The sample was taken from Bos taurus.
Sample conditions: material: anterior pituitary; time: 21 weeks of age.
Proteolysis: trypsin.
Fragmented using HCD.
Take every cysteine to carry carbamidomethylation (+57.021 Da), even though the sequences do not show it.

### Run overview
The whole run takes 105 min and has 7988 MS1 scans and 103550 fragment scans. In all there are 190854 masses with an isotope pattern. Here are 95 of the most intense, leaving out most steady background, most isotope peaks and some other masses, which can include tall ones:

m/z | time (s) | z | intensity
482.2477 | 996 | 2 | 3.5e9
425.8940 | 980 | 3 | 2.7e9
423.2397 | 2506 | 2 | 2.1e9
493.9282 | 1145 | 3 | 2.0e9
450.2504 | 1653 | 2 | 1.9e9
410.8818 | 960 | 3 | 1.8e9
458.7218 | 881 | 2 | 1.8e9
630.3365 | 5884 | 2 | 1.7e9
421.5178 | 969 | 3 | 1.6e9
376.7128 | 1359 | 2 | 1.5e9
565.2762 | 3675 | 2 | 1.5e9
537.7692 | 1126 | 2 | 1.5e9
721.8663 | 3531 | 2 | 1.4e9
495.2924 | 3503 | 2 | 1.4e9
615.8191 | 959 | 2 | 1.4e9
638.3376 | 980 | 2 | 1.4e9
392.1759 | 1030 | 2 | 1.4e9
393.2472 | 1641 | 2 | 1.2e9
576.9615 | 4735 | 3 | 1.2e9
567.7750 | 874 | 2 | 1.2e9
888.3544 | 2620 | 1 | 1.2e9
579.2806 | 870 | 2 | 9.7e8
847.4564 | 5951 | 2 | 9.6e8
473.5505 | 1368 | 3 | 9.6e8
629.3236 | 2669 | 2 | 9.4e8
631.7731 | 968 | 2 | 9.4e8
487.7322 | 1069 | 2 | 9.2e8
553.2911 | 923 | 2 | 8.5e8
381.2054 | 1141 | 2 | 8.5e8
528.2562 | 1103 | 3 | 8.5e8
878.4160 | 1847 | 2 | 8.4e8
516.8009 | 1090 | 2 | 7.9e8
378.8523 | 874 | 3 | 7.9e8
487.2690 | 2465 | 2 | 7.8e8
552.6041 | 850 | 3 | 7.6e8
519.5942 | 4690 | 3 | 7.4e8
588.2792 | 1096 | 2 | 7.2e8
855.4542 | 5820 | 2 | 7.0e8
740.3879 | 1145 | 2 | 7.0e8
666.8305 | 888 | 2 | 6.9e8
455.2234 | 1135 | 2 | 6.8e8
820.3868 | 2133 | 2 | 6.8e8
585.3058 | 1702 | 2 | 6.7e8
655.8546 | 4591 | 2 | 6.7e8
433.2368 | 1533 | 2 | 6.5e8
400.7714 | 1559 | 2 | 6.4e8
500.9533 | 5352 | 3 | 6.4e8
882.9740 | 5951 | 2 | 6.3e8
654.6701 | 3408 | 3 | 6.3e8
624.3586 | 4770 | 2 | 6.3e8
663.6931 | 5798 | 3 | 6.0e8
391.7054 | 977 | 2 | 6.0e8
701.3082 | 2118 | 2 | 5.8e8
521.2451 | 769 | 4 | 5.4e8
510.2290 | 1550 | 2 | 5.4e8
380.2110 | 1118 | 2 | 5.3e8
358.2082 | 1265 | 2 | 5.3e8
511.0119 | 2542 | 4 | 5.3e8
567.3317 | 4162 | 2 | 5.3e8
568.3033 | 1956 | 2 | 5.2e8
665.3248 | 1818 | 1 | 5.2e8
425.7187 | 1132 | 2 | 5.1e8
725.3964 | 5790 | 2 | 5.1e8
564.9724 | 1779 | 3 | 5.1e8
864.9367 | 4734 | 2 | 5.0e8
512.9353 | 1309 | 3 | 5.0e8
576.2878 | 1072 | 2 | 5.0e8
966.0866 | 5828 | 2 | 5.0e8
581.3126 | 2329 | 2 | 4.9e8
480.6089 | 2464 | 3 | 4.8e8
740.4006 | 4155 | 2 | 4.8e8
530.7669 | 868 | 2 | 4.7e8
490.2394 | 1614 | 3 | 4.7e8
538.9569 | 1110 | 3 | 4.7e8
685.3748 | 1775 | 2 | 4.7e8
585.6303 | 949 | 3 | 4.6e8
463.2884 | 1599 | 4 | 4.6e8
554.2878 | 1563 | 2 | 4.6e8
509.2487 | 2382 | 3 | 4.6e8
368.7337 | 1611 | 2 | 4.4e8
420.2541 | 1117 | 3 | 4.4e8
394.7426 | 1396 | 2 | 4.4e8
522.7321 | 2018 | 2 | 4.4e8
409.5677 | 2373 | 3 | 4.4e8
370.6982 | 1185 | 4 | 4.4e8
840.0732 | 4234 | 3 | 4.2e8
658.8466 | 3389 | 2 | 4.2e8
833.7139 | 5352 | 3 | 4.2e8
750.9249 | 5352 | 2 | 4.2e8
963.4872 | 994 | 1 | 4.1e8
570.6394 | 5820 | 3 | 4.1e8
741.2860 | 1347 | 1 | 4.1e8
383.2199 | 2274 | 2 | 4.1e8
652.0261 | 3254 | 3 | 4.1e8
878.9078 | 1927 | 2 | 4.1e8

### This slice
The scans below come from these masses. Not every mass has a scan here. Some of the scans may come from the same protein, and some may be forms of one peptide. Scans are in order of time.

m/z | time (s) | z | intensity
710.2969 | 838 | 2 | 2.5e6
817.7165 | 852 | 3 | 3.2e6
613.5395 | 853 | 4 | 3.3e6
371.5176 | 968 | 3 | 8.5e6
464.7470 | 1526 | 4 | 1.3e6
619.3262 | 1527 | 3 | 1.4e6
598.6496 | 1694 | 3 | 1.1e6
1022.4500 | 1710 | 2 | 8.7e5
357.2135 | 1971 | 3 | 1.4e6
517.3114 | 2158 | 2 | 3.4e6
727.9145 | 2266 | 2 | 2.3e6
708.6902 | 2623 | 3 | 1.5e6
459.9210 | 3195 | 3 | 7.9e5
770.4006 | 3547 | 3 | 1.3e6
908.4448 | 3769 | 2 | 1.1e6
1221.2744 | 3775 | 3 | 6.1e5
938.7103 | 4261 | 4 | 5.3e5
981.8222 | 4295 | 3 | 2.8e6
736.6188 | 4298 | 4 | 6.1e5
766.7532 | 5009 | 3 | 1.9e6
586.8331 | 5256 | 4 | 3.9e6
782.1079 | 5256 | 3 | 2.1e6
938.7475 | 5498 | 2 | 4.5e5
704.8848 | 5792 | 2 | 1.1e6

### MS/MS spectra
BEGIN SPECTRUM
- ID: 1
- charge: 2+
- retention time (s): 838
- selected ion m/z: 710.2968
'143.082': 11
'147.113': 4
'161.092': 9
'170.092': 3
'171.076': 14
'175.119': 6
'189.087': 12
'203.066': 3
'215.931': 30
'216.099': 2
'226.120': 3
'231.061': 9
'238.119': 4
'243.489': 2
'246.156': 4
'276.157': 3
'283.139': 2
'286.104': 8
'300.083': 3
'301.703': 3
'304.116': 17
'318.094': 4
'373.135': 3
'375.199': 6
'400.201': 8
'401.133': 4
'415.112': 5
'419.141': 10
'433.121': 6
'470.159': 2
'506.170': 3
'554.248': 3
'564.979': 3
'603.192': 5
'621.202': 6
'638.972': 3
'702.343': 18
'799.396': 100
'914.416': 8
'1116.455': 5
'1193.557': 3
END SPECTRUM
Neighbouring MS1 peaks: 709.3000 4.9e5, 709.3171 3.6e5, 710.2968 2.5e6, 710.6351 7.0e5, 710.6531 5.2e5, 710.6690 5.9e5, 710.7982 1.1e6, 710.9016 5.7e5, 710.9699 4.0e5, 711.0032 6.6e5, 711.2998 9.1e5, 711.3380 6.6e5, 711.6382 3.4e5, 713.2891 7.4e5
Annotation:
175.119: y1
246.156: y2
375.199: y3
702.343: y6
799.396: y7
400.201: y7^2
914.416: y8
189.087: b2
304.116: b3
419.141: b4
506.170: b5
621.202: b6
171.076: b2-H2O
286.104: b3-H2O
401.133: b4-H2O
603.192: b6-H2O
161.092: a2
203.066: DS internal
231.061: DD internal
300.083: DDS-H2O internal
318.094: DDS internal
433.121: DDSD internal
554.248: PPTEE internal
Call: STDDSDPPTEEAR
Confidence: 0.99
Protein: Microtubule associated protein 1A (MAP1A, A0A3Q1M9Z4)

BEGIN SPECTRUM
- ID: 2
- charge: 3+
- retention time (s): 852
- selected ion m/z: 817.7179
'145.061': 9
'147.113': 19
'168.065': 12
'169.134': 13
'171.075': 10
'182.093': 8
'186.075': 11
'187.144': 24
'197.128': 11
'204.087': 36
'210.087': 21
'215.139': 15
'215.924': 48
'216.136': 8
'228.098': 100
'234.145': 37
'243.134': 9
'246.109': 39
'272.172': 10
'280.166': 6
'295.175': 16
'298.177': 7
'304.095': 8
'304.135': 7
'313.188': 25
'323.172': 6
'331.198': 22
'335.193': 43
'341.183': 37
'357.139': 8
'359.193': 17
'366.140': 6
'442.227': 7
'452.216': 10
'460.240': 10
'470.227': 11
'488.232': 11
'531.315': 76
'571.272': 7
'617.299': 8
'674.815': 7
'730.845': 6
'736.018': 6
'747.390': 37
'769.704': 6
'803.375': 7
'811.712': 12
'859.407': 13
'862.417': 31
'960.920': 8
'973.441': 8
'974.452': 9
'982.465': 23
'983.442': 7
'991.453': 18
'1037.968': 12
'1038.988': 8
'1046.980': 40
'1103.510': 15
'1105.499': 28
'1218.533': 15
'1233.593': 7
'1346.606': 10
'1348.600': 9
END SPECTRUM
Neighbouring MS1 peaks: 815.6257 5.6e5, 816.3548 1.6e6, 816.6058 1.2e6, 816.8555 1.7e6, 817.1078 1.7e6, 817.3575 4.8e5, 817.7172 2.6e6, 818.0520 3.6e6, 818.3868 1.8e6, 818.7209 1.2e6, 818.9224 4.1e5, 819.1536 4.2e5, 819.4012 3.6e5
Annotation:
147.113: y1
234.145: y2
335.193: y3
531.315: y5
747.390: y7
862.417: y8
991.453: y9
1105.499: y10
1233.593: y11
617.299: y11^2
674.815: y12^2
803.375: y14^2
982.465: y17^2
1046.980: y18^2
736.018: y19^3
769.704: y20^3
145.061: b2
246.109: b3
359.193: b4
488.232: b5
1103.510: b10
1218.533: b11
730.845: b13^2
960.920: b17^2
216.136: y2-H2O
973.441: y9-H2O
1037.968: y18-H2O^2
228.098: b3-H2O
341.183: b4-H2O
470.227: b5-H2O
571.272: b6-H2O
331.198: a4
460.240: a5
811.712: p-H2O^3
169.134: PV-CO internal
187.144: TI-CO internal
197.128: PV internal
215.139: TI internal
243.134: IE internal
280.166: PVT-H2O internal
298.177: PVT internal
974.452: y9-H2O M+1
Call: GSTIETEQKEDKNEDSEPVTSK
Confidence: 0.99
Protein: Protein enabled homolog (ENAH, F1N214)

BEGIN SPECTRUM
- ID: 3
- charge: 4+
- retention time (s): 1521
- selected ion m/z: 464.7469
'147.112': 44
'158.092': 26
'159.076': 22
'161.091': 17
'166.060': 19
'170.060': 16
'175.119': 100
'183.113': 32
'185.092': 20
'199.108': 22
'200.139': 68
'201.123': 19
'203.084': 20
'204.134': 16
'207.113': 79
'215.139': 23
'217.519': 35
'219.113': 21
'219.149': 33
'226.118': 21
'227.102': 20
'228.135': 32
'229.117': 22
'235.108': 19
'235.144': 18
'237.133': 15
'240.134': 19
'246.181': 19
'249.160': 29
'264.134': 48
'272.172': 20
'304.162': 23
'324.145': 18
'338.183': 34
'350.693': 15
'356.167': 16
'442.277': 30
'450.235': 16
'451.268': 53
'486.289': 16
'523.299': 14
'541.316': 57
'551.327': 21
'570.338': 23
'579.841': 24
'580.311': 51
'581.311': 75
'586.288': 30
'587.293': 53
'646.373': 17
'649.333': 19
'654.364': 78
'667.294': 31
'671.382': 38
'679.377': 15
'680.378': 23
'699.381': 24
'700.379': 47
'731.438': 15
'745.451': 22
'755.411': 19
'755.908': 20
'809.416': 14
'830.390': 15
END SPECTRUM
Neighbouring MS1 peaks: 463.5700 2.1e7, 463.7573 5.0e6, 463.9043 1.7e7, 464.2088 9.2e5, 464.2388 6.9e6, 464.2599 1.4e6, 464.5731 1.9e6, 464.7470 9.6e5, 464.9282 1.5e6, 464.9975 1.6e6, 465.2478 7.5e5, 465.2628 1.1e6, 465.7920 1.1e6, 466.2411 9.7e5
Annotation:
175.119: y1
304.162: y2
587.293: y4
541.316: y8^2
654.364: y10^2
755.411: y12^2
159.076: b2
158.092: y1-NH3
755.908: y12^2 M+1
Call: ASSTTTPEPIRKPWER
Confidence: 0.90
Protein: Protein enabled homolog (ENAH, F1N214)

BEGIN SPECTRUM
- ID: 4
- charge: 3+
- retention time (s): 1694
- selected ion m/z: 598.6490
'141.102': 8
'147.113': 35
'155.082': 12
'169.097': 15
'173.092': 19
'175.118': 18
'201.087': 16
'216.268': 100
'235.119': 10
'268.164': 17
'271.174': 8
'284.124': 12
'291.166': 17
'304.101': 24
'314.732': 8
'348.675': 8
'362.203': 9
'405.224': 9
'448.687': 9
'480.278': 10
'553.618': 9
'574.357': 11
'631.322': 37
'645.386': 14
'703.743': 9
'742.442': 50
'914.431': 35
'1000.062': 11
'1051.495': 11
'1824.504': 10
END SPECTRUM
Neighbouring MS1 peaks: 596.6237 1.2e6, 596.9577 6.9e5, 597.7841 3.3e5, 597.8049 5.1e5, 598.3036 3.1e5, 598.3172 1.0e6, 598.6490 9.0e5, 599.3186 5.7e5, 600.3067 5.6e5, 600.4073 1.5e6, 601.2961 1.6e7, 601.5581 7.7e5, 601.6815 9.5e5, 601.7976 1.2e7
Annotation:
147.113: y1
291.166: y3
362.203: y4
574.357: y6
645.386: y7
742.442: y8
405.224: b3
631.322: b5
914.431: b8
1051.495: b9
173.092: y4-NH3^2
141.102: PA-CO internal
155.082: PG internal
169.097: PA internal
235.119: HP internal
268.164: PAV internal
284.124: EPG internal
Call: RTFPEPGEHPAVLASGK selected as M+1
Confidence: 0.99
Protein: Uridine-cytidine kinase 1 (UCK1, Q0P5A4)

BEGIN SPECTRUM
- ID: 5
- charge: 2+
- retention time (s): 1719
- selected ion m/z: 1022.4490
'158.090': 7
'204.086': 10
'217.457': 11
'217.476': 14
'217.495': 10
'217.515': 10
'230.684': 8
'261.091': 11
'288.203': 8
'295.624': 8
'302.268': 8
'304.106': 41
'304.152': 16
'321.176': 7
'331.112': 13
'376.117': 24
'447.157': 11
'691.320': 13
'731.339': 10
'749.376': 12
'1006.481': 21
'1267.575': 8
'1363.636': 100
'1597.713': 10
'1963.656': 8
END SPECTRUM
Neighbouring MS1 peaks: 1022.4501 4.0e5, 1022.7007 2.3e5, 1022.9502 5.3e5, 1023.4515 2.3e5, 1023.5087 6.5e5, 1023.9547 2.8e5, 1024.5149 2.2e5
Annotation:
321.176: y3
749.376: y8
1363.636: y15
261.091: b2
376.117: b3
447.157: b4
304.152: y3-NH3
Call: MEDASFPSGGNTTGVNSASSK
Confidence: 0.90
Protein: Protein enabled homolog (ENAH, F1N214)

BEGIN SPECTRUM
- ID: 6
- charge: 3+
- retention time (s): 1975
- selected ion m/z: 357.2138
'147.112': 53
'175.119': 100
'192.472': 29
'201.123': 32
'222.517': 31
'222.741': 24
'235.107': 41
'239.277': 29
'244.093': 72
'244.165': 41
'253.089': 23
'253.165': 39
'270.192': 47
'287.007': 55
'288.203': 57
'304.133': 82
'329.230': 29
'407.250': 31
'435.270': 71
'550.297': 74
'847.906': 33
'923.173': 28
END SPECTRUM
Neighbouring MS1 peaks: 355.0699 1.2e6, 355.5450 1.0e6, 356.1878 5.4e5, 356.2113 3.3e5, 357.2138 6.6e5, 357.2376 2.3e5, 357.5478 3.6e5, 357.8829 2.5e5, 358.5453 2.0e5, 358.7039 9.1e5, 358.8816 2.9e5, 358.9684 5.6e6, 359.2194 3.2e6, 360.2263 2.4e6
Annotation:
175.119: y1
288.203: y2
435.270: y3
550.297: y4
270.192: b2
407.250: b3
253.165: b2-NH3
Call: LRHLDFLR
Confidence: 0.99
Protein: Microtubule associated protein 1A (MAP1A, A0A3Q1M9Z4)

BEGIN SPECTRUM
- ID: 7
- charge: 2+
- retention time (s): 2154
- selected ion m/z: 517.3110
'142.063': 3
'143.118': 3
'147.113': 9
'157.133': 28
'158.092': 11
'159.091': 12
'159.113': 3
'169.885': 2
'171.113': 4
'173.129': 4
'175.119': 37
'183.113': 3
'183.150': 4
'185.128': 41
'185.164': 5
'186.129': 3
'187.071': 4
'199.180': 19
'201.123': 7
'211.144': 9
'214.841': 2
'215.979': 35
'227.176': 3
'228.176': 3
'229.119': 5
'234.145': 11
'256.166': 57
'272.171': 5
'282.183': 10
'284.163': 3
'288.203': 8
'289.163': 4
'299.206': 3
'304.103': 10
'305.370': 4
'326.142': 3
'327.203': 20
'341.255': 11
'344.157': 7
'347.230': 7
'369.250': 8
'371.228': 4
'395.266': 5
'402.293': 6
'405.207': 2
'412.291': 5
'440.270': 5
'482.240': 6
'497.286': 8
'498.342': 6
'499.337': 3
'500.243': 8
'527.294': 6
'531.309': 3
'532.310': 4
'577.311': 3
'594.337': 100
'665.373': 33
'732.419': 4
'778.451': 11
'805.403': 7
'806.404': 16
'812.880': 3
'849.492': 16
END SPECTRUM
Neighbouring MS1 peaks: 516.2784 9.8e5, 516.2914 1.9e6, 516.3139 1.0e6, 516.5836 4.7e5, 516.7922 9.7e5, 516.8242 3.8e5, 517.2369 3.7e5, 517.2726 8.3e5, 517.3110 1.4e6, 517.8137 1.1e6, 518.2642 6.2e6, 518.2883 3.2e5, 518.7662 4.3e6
Annotation:
175.119: y1
497.286: y5
594.337: y6
665.373: y7
778.451: y8
849.492: y9
185.128: b2
256.166: b3
369.250: b4
158.092: y1-NH3
577.311: y6-NH3
157.133: a2
341.255: a4
282.183: LAP internal
Call: ALALAPGPPAR
Confidence: 0.99
Protein: Microtubule associated protein 1A (MAP1A, A0A3Q1M9Z4)

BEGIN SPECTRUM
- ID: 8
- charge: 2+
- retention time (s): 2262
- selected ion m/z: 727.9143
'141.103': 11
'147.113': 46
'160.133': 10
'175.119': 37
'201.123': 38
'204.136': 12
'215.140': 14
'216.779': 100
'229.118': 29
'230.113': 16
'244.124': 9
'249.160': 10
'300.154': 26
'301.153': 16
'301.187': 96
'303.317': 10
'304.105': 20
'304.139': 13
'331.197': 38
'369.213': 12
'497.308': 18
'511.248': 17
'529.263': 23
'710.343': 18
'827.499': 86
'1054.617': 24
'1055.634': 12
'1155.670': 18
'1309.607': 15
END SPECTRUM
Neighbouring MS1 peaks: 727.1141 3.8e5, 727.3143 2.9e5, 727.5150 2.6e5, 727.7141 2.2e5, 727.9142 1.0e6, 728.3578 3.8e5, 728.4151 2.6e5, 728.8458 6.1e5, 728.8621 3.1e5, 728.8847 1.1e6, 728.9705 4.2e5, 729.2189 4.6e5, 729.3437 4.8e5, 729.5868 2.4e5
Annotation:
147.113: y1
331.197: y3
827.499: y8
1054.617: y11
1155.670: y12
229.118: b2
300.154: b3
529.263: b6
511.248: b6-H2O
201.123: a2
230.113: ATG internal
369.213: PASL internal
497.308: PASLK internal
Call: DLATGAVPASLKPSK
Confidence: 0.99
Protein: Microtubule associated protein 1A (MAP1A, A0A3Q1M9Z4)

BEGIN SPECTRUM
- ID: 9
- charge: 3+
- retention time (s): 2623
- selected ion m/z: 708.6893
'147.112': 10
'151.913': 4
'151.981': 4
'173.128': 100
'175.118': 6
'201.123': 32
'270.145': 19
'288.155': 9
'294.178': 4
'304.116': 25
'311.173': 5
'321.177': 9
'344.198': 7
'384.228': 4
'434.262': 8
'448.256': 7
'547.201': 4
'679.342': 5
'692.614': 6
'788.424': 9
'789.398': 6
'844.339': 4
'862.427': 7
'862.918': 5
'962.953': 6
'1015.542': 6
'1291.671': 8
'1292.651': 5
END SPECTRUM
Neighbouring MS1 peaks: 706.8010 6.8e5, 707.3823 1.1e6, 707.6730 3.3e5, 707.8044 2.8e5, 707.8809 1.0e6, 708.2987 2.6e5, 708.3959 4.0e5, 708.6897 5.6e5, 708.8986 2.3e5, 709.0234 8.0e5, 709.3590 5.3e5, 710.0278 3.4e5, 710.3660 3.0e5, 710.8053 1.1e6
Annotation:
147.112: y1
321.177: y3
434.262: y4
1291.671: y12
862.427: y16^2
201.123: b2
288.155: b3
270.145: b3-H2O
173.128: a2
Call: SLSLSEESPSKETSLDISSK
Confidence: 0.90
Protein: Microtubule associated protein 1A (MAP1A, A0A3Q1M9Z4)

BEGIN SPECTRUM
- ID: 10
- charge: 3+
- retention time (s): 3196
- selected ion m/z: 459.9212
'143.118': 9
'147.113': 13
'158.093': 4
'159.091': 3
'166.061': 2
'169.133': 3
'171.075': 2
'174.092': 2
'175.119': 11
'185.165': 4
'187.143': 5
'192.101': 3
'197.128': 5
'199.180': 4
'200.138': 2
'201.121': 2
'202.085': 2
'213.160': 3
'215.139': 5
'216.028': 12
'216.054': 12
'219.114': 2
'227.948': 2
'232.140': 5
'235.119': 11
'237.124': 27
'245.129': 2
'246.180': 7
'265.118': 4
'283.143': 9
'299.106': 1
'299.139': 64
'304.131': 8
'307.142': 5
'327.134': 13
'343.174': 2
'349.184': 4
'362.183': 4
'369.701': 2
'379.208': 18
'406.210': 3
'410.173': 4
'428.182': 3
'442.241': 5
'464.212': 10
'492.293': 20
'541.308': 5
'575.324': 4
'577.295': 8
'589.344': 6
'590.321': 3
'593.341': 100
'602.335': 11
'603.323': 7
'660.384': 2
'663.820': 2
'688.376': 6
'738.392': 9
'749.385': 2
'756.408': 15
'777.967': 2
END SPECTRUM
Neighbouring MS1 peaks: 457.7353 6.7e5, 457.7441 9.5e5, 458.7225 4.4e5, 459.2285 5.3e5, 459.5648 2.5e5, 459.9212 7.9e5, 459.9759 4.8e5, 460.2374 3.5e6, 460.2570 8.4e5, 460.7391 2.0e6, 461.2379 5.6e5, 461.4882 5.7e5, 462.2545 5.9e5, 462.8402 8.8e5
Annotation:
175.119: y1
349.184: y3
464.212: y4
577.295: y5
343.174: b3
442.241: b4
541.308: b5
688.376: b6
158.093: y1-NH3
245.129: y2-NH3
660.384: a6
Call: RADVVFIIDSSR
Confidence: 0.90
Protein: Matrilin-2 (MATN2, A5D7D5)
Likely also present: YYTLFGR, charge 2, m/z 460.24; its peaks: y2 232.140, b2 327.134, y3 379.208, b3 428.182, y4 492.293, y5 593.341, y6 756.408

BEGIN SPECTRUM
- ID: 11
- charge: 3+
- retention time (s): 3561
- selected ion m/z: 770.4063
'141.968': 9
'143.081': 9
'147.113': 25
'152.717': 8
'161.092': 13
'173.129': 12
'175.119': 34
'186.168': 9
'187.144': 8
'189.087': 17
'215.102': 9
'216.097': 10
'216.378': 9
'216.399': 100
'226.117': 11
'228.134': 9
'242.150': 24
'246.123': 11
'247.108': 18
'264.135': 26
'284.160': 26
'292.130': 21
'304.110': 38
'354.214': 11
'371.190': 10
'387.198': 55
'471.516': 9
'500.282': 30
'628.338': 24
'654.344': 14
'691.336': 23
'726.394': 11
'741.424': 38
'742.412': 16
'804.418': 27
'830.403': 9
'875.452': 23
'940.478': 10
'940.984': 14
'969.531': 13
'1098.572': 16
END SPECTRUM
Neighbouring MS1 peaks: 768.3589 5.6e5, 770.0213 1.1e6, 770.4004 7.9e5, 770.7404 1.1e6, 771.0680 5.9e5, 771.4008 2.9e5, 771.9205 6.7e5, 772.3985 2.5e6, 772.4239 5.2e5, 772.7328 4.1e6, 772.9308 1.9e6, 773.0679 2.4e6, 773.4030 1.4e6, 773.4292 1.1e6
Annotation:
175.119: y1
387.198: y3
500.282: y4
628.338: y5
741.424: y6
969.531: y8
1098.572: y9
726.394: y12^2
940.478: y16^2
189.087: b2
284.160: b3-H2O
654.344: b6-H2O
161.092: a2
354.214: PQK internal
371.190: LQE internal
940.984: y16^2 M+1
Call: TSLQELGEPQKEEVLQIPDR
Confidence: 0.99
Protein: Microtubule associated protein 1A (MAP1A, A0A3Q1M9Z4)

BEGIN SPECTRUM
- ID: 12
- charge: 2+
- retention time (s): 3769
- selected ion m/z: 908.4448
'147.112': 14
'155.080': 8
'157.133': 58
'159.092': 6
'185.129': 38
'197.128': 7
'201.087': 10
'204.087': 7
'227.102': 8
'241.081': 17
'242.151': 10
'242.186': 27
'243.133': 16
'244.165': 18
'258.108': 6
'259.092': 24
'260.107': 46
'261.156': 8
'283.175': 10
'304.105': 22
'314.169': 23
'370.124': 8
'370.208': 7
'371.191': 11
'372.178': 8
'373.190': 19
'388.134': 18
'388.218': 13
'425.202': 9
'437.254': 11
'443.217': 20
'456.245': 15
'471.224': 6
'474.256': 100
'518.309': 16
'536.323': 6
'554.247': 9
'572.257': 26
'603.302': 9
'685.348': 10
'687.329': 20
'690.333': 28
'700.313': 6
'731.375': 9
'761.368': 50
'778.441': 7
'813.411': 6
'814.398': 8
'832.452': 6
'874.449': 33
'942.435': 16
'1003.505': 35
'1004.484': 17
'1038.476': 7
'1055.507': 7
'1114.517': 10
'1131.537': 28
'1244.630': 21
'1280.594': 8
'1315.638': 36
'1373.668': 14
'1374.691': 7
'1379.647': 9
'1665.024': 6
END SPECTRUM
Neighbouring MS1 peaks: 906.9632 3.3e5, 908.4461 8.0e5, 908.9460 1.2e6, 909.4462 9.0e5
Annotation:
147.112: y1
474.256: y4
603.302: y5
690.333: y6
761.368: y7
874.449: y8
1003.505: y9
1131.537: y10
1244.630: y11
1373.668: y12
185.129: b2
314.169: b3
443.217: b4
572.257: b5
685.348: b6
813.411: b7
942.435: b8
1055.507: b9
456.245: y4-H2O
1114.517: y10-NH3
425.202: b4-H2O
554.247: b5-H2O
157.133: a2
227.102: EP internal
241.081: EE-H2O internal
242.151: LQ internal
243.133: IE internal
258.108: QE internal
259.092: EE internal
370.124: EEE-H2O internal
371.191: ELQ internal
372.178: IEE internal
388.134: EEE internal
Call: AIEEELQEIASEPTEK
Confidence: 0.99
Protein: Matrilin-2 (MATN2, A5D7D5)

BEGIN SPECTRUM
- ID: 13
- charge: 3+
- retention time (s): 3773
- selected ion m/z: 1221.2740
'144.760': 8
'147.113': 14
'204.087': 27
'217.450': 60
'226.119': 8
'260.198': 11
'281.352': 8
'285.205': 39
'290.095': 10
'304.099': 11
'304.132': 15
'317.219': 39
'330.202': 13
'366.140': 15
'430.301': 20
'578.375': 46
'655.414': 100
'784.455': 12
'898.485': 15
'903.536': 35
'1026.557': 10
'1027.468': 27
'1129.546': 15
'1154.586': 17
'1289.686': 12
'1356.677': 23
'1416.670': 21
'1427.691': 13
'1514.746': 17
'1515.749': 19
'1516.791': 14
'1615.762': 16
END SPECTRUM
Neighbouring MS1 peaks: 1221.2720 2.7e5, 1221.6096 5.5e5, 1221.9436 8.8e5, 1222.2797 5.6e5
Annotation:
147.113: y1
260.198: y2
317.219: y3
430.301: y4
655.414: y6
784.455: y7
898.485: y8
1026.557: y9
1356.677: y12
1427.691: y13
1514.746: y14
1615.762: y15
285.205: b2
578.375: b5
903.536: b8
1289.686: b11
226.119: PQ internal
1515.749: y14 M+1
Call: RKPPVPLDWAEVQSQGEETSASDQQNEPQLGLK
Confidence: 0.99
Protein: SUMO-activating enzyme subunit 2 (UBA2, A4FV12)

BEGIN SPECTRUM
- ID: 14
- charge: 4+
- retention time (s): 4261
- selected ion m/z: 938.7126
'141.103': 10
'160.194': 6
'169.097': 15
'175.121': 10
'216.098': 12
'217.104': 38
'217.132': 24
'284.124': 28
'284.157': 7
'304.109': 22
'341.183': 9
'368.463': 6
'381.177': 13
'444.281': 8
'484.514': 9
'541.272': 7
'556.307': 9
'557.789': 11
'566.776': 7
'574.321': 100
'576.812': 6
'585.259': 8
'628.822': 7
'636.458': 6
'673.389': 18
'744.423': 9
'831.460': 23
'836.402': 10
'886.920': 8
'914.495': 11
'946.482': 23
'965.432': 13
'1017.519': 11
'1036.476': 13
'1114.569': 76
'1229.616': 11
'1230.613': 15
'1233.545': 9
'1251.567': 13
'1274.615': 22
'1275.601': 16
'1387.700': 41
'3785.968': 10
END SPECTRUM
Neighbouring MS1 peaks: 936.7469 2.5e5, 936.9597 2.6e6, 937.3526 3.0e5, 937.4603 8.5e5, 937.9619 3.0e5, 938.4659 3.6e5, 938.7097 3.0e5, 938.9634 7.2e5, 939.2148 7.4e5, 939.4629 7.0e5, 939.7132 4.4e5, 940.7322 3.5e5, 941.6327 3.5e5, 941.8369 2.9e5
Annotation:
574.321: y6
673.389: y7
744.423: y8
831.460: y9
946.482: y10
1017.519: y11
1114.569: y12
557.789: y12^2
1274.615: b12
1387.700: b13
556.307: y6-H2O
1230.613: y26-H2O^2
141.103: AP-CO internal
169.097: AP internal
216.098: SQ internal
284.124: GPE internal
341.183: PATA internal
381.177: PGPE internal
Call: AAPPRFPTGTYDLPGPEGPGPFEASQPADSAVPATASK
Confidence: 0.60
Protein: Microtubule associated protein 1A (MAP1A, A0A3Q1M9Z4), if the peptide is right

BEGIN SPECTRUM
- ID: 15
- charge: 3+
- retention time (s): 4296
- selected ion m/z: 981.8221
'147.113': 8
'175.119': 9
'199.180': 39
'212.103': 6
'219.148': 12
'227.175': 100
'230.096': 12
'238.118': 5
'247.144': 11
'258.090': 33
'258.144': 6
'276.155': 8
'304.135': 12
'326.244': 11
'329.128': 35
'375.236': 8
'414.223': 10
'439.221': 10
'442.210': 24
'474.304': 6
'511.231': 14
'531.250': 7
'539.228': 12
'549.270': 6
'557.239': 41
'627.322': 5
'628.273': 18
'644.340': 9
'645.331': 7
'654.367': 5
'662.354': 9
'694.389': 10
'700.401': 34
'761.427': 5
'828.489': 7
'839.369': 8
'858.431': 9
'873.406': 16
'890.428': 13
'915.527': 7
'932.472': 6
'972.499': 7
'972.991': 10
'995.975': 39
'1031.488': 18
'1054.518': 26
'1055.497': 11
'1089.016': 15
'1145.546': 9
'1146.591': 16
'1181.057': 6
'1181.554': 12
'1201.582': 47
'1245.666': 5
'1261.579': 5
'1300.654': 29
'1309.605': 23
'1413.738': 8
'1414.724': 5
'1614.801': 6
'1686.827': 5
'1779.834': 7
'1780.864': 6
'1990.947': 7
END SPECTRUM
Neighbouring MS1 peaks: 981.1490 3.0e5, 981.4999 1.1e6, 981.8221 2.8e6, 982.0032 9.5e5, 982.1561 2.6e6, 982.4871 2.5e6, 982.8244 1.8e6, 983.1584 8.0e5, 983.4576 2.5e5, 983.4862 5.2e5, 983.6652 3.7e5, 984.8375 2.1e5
Annotation:
175.119: y1
375.236: y3
474.304: y4
700.401: y6
828.489: y7
915.527: y8
1146.591: y10
1245.666: y11
1779.834: y15
890.428: y15^2
1990.947: y17
995.975: y17^2
1031.488: y18^2
1089.016: y19^2
1145.546: y20^2
1181.057: y21^2
1309.605: y23^2
873.406: y23^3
227.175: b2
326.244: b3
654.367: b6
1780.864: b16-NH3
199.180: a2
212.103: PN internal
230.096: PC-CO internal
258.090: PC internal
329.128: PCA internal
442.210: PCAL internal
557.239: PCALD internal
628.273: PCALDA internal
1181.554: y21^2 M+1
Call: LLVPCALDAPNPNCYVCASKPEVTVR
Confidence: 0.99
Protein: SUMO-activating enzyme subunit 2 (UBA2, A4FV12)
Likely also present: VFTNSLVFGTSDRVYEK, charge 2, m/z 981.50; its peaks: y1 147.113, b2 247.144, y2 276.155, y3 439.221, b5 549.270, b6 662.354, y5 694.389, y9 1054.518, y10 1201.582, y11 1300.654, y12 1413.738, y14 1614.801

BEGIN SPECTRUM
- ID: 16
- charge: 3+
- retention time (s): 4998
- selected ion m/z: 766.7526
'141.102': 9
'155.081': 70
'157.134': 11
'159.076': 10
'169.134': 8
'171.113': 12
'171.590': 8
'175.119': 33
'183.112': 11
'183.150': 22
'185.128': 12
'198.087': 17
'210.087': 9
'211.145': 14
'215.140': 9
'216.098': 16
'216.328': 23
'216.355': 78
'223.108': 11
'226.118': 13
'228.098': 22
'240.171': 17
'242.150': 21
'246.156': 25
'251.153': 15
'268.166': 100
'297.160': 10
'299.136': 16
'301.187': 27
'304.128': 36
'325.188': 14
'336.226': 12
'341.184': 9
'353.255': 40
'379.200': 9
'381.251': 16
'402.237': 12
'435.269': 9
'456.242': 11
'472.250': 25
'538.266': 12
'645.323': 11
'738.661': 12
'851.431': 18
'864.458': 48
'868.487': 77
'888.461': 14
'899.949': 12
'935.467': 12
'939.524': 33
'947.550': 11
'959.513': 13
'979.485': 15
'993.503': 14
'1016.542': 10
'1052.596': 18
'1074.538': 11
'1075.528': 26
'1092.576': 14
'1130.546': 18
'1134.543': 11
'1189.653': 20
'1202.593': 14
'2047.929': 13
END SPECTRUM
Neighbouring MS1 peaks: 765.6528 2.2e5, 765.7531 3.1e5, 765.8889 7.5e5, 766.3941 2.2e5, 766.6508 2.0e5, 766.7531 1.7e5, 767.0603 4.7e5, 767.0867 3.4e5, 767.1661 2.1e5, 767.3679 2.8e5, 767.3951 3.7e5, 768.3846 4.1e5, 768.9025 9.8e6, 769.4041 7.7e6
Annotation:
175.119: y1
246.156: y2
472.250: y4
868.487: y8
939.524: y9
1052.596: y10
1189.653: y11
959.513: y18^2
155.081: b2
268.166: b3
381.251: b4
851.431: y16-NH3^2
240.171: a3
353.255: a4
435.269: ALHL internal
Call: GPLIQAEDTALHLAPVSIPEAR
Confidence: 0.90
Protein: Microtubule associated protein 1A (MAP1A, A0A3Q1M9Z4)

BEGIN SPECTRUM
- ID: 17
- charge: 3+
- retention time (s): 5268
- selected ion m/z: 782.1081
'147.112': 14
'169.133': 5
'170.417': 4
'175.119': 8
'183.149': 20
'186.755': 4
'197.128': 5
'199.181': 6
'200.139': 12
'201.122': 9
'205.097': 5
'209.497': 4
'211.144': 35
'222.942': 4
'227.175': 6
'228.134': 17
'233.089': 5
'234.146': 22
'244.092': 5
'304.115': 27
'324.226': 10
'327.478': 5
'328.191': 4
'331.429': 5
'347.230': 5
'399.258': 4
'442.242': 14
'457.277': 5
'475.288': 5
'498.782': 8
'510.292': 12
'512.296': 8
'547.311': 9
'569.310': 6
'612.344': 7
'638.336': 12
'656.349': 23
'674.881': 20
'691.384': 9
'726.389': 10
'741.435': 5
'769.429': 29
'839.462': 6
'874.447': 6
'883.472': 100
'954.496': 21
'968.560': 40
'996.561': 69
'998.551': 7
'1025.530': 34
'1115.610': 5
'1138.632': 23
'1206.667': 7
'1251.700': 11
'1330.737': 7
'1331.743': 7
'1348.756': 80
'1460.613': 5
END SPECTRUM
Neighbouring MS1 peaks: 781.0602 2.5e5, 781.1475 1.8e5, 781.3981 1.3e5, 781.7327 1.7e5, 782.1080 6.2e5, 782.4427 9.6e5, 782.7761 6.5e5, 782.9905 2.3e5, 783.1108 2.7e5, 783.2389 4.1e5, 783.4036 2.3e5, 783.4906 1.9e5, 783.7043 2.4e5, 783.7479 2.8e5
Annotation:
147.112: y1
234.146: y2
347.230: y3
475.288: y4
612.344: y5
726.389: y6
839.462: y7
954.496: y8
1025.530: y9
1138.632: y10
1251.700: y11
1348.756: y12
674.881: y12^2
512.296: b5
569.310: b6
656.349: b7
769.429: b8
883.472: b9
442.242: b9^2
996.561: b10
498.782: b10^2
547.311: b11^2
457.277: y4-H2O
1330.737: y12-H2O
1331.743: y12-NH3
638.336: b7-H2O
741.435: a8
968.560: a10
183.149: IP-CO internal
199.181: LL-CO internal
200.139: IN-CO internal
201.122: SI internal
211.144: IP internal
227.175: LL internal
228.134: IN internal
324.226: IPL internal
510.292: PLLAD internal
Call: RQGGLGSINIPLLADLNHQISK
Confidence: 0.99
Protein: Peroxiredoxin-4 (PRDX4, Q9BGI2)

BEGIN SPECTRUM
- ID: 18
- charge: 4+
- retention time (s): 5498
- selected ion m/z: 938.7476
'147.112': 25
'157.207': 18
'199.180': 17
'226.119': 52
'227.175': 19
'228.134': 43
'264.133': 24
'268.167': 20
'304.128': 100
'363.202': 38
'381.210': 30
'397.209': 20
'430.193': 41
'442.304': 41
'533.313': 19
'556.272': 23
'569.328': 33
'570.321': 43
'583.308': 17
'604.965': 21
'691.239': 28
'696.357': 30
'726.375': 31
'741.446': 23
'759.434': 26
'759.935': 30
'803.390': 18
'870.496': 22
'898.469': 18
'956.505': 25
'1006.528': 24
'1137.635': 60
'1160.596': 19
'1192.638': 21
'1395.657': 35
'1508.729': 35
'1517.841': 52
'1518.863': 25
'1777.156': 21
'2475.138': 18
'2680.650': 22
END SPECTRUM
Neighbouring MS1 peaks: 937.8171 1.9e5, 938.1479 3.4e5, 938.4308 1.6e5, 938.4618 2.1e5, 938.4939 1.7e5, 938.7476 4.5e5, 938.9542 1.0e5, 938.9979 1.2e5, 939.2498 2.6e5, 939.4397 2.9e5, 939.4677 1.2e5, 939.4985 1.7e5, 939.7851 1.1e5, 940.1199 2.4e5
Annotation:
147.112: y1
442.304: y4
741.446: y7
870.496: y8
1137.635: y11
569.328: y11^2
1517.841: y15
759.434: y15^2
583.308: b5
1395.657: b13
1508.729: b14
803.390: b15^2
268.167: GLP internal
381.210: PPSV internal
397.209: EGLP internal
556.272: PSTAAQ internal
759.935: y15^2 M+1
Call: DEKPLPLDTAEEGLPSTAAQVAPPSVPGLEAEVPVVK selected as M+1
Confidence: 0.90
Protein: Microtubule associated protein 1A (MAP1A, A0A3Q1M9Z4)

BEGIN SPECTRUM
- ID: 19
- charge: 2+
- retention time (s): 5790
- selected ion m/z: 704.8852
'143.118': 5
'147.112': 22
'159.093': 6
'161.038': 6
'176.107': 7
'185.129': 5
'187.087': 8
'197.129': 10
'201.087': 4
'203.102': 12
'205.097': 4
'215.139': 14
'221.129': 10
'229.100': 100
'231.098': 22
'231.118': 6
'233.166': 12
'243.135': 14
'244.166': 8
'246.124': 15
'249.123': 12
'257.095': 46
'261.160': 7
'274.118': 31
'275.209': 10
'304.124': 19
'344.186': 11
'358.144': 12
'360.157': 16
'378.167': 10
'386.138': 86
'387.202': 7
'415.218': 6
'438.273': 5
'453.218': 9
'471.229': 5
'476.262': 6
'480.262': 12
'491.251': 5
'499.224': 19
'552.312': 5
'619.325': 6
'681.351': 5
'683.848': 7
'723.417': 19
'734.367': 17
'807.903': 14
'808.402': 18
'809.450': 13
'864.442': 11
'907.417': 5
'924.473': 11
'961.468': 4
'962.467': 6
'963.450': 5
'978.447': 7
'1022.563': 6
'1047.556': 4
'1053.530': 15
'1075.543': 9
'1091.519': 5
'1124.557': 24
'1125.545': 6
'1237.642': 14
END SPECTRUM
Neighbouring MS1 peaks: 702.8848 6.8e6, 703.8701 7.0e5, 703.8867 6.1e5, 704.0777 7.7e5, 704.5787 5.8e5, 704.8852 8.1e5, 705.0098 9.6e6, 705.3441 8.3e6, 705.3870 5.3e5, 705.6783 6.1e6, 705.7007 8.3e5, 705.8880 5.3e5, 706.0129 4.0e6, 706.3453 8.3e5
Annotation:
147.112: y1
244.166: y2
723.417: y6
476.262: y8^2
1022.563: y9
274.118: b2
387.202: b3
246.124: a2
159.093: immonium W
Call: SWLADIPPWVPK
Confidence: 0.90
Protein: Microtubule associated protein 1A (MAP1A, A0A3Q1M9Z4)

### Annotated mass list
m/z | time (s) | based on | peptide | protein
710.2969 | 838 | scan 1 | STDDSDPPTEEAR | MAP1A
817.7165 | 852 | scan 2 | GSTIETEQKEDKNEDSEPVTSK | ENAH
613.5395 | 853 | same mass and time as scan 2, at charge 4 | GSTIETEQKEDKNEDSEPVTSK | ENAH
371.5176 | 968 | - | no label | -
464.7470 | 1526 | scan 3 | ASSTTTPEPIRKPWER | ENAH
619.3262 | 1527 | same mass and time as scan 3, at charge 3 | ASSTTTPEPIRKPWER | ENAH
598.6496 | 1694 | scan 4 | RTFPEPGEHPAVLASGK selected as M+1 | UCK1
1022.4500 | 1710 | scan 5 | MEDASFPSGGNTTGVNSASSK | ENAH
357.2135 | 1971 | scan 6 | LRHLDFLR | MAP1A
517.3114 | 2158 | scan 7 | ALALAPGPPAR | MAP1A
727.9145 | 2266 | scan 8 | DLATGAVPASLKPSK | MAP1A
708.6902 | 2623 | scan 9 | SLSLSEESPSKETSLDISSK | MAP1A
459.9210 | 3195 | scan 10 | RADVVFIIDSSR | MATN2
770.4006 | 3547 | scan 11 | TSLQELGEPQKEEVLQIPDR | MAP1A
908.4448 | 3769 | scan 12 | AIEEELQEIASEPTEK | MATN2
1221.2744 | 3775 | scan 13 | RKPPVPLDWAEVQSQGEETSASDQQNEPQLGLK | UBA2
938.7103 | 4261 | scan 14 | AAPPRFPTGTYDLPGPEGPGPFEASQPADSAVPATASK (uncertain) | MAP1A, if the peptide is right
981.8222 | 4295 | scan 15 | LLVPCALDAPNPNCYVCASKPEVTVR | UBA2
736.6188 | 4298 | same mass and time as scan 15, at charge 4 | LLVPCALDAPNPNCYVCASKPEVTVR | UBA2
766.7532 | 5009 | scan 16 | GPLIQAEDTALHLAPVSIPEAR | MAP1A
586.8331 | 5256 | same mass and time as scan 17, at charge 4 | RQGGLGSINIPLLADLNHQISK | PRDX4
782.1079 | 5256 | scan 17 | RQGGLGSINIPLLADLNHQISK | PRDX4
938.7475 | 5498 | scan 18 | DEKPLPLDTAEEGLPSTAAQVAPPSVPGLEAEVPVVK selected as M+1 | MAP1A
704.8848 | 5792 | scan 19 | SWLADIPPWVPK | MAP1A

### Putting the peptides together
- Scans 1, 6, 7, 8, 9, 11, 16, 18 and 19: 9 peptides of Microtubule associated protein 1A (MAP1A, A0A3Q1M9Z4). These scans cover residues 521-528, 536-550, 785-821, 1355-1374, 1428-1447, 1470-1491, 2160-2171, 2525-2535 and 2779-2791 of its 3122 residues. Scan 14 may belong here too.
- Scans 2, 3 and 5: 3 peptides of Protein enabled homolog (ENAH, F1N214). These scans cover residues 634-654 and 689-726 of its 797 residues.
- Scans 10 and 12: 2 peptides of Matrilin-2 (MATN2, A5D7D5). These scans cover residues 57-68 and 799-814 of its 958 residues.
- Scans 13 and 15: 2 peptides of SUMO-activating enzyme subunit 2 (UBA2, A4FV12). These scans cover residues 276-308 and 428-453 of its 640 residues.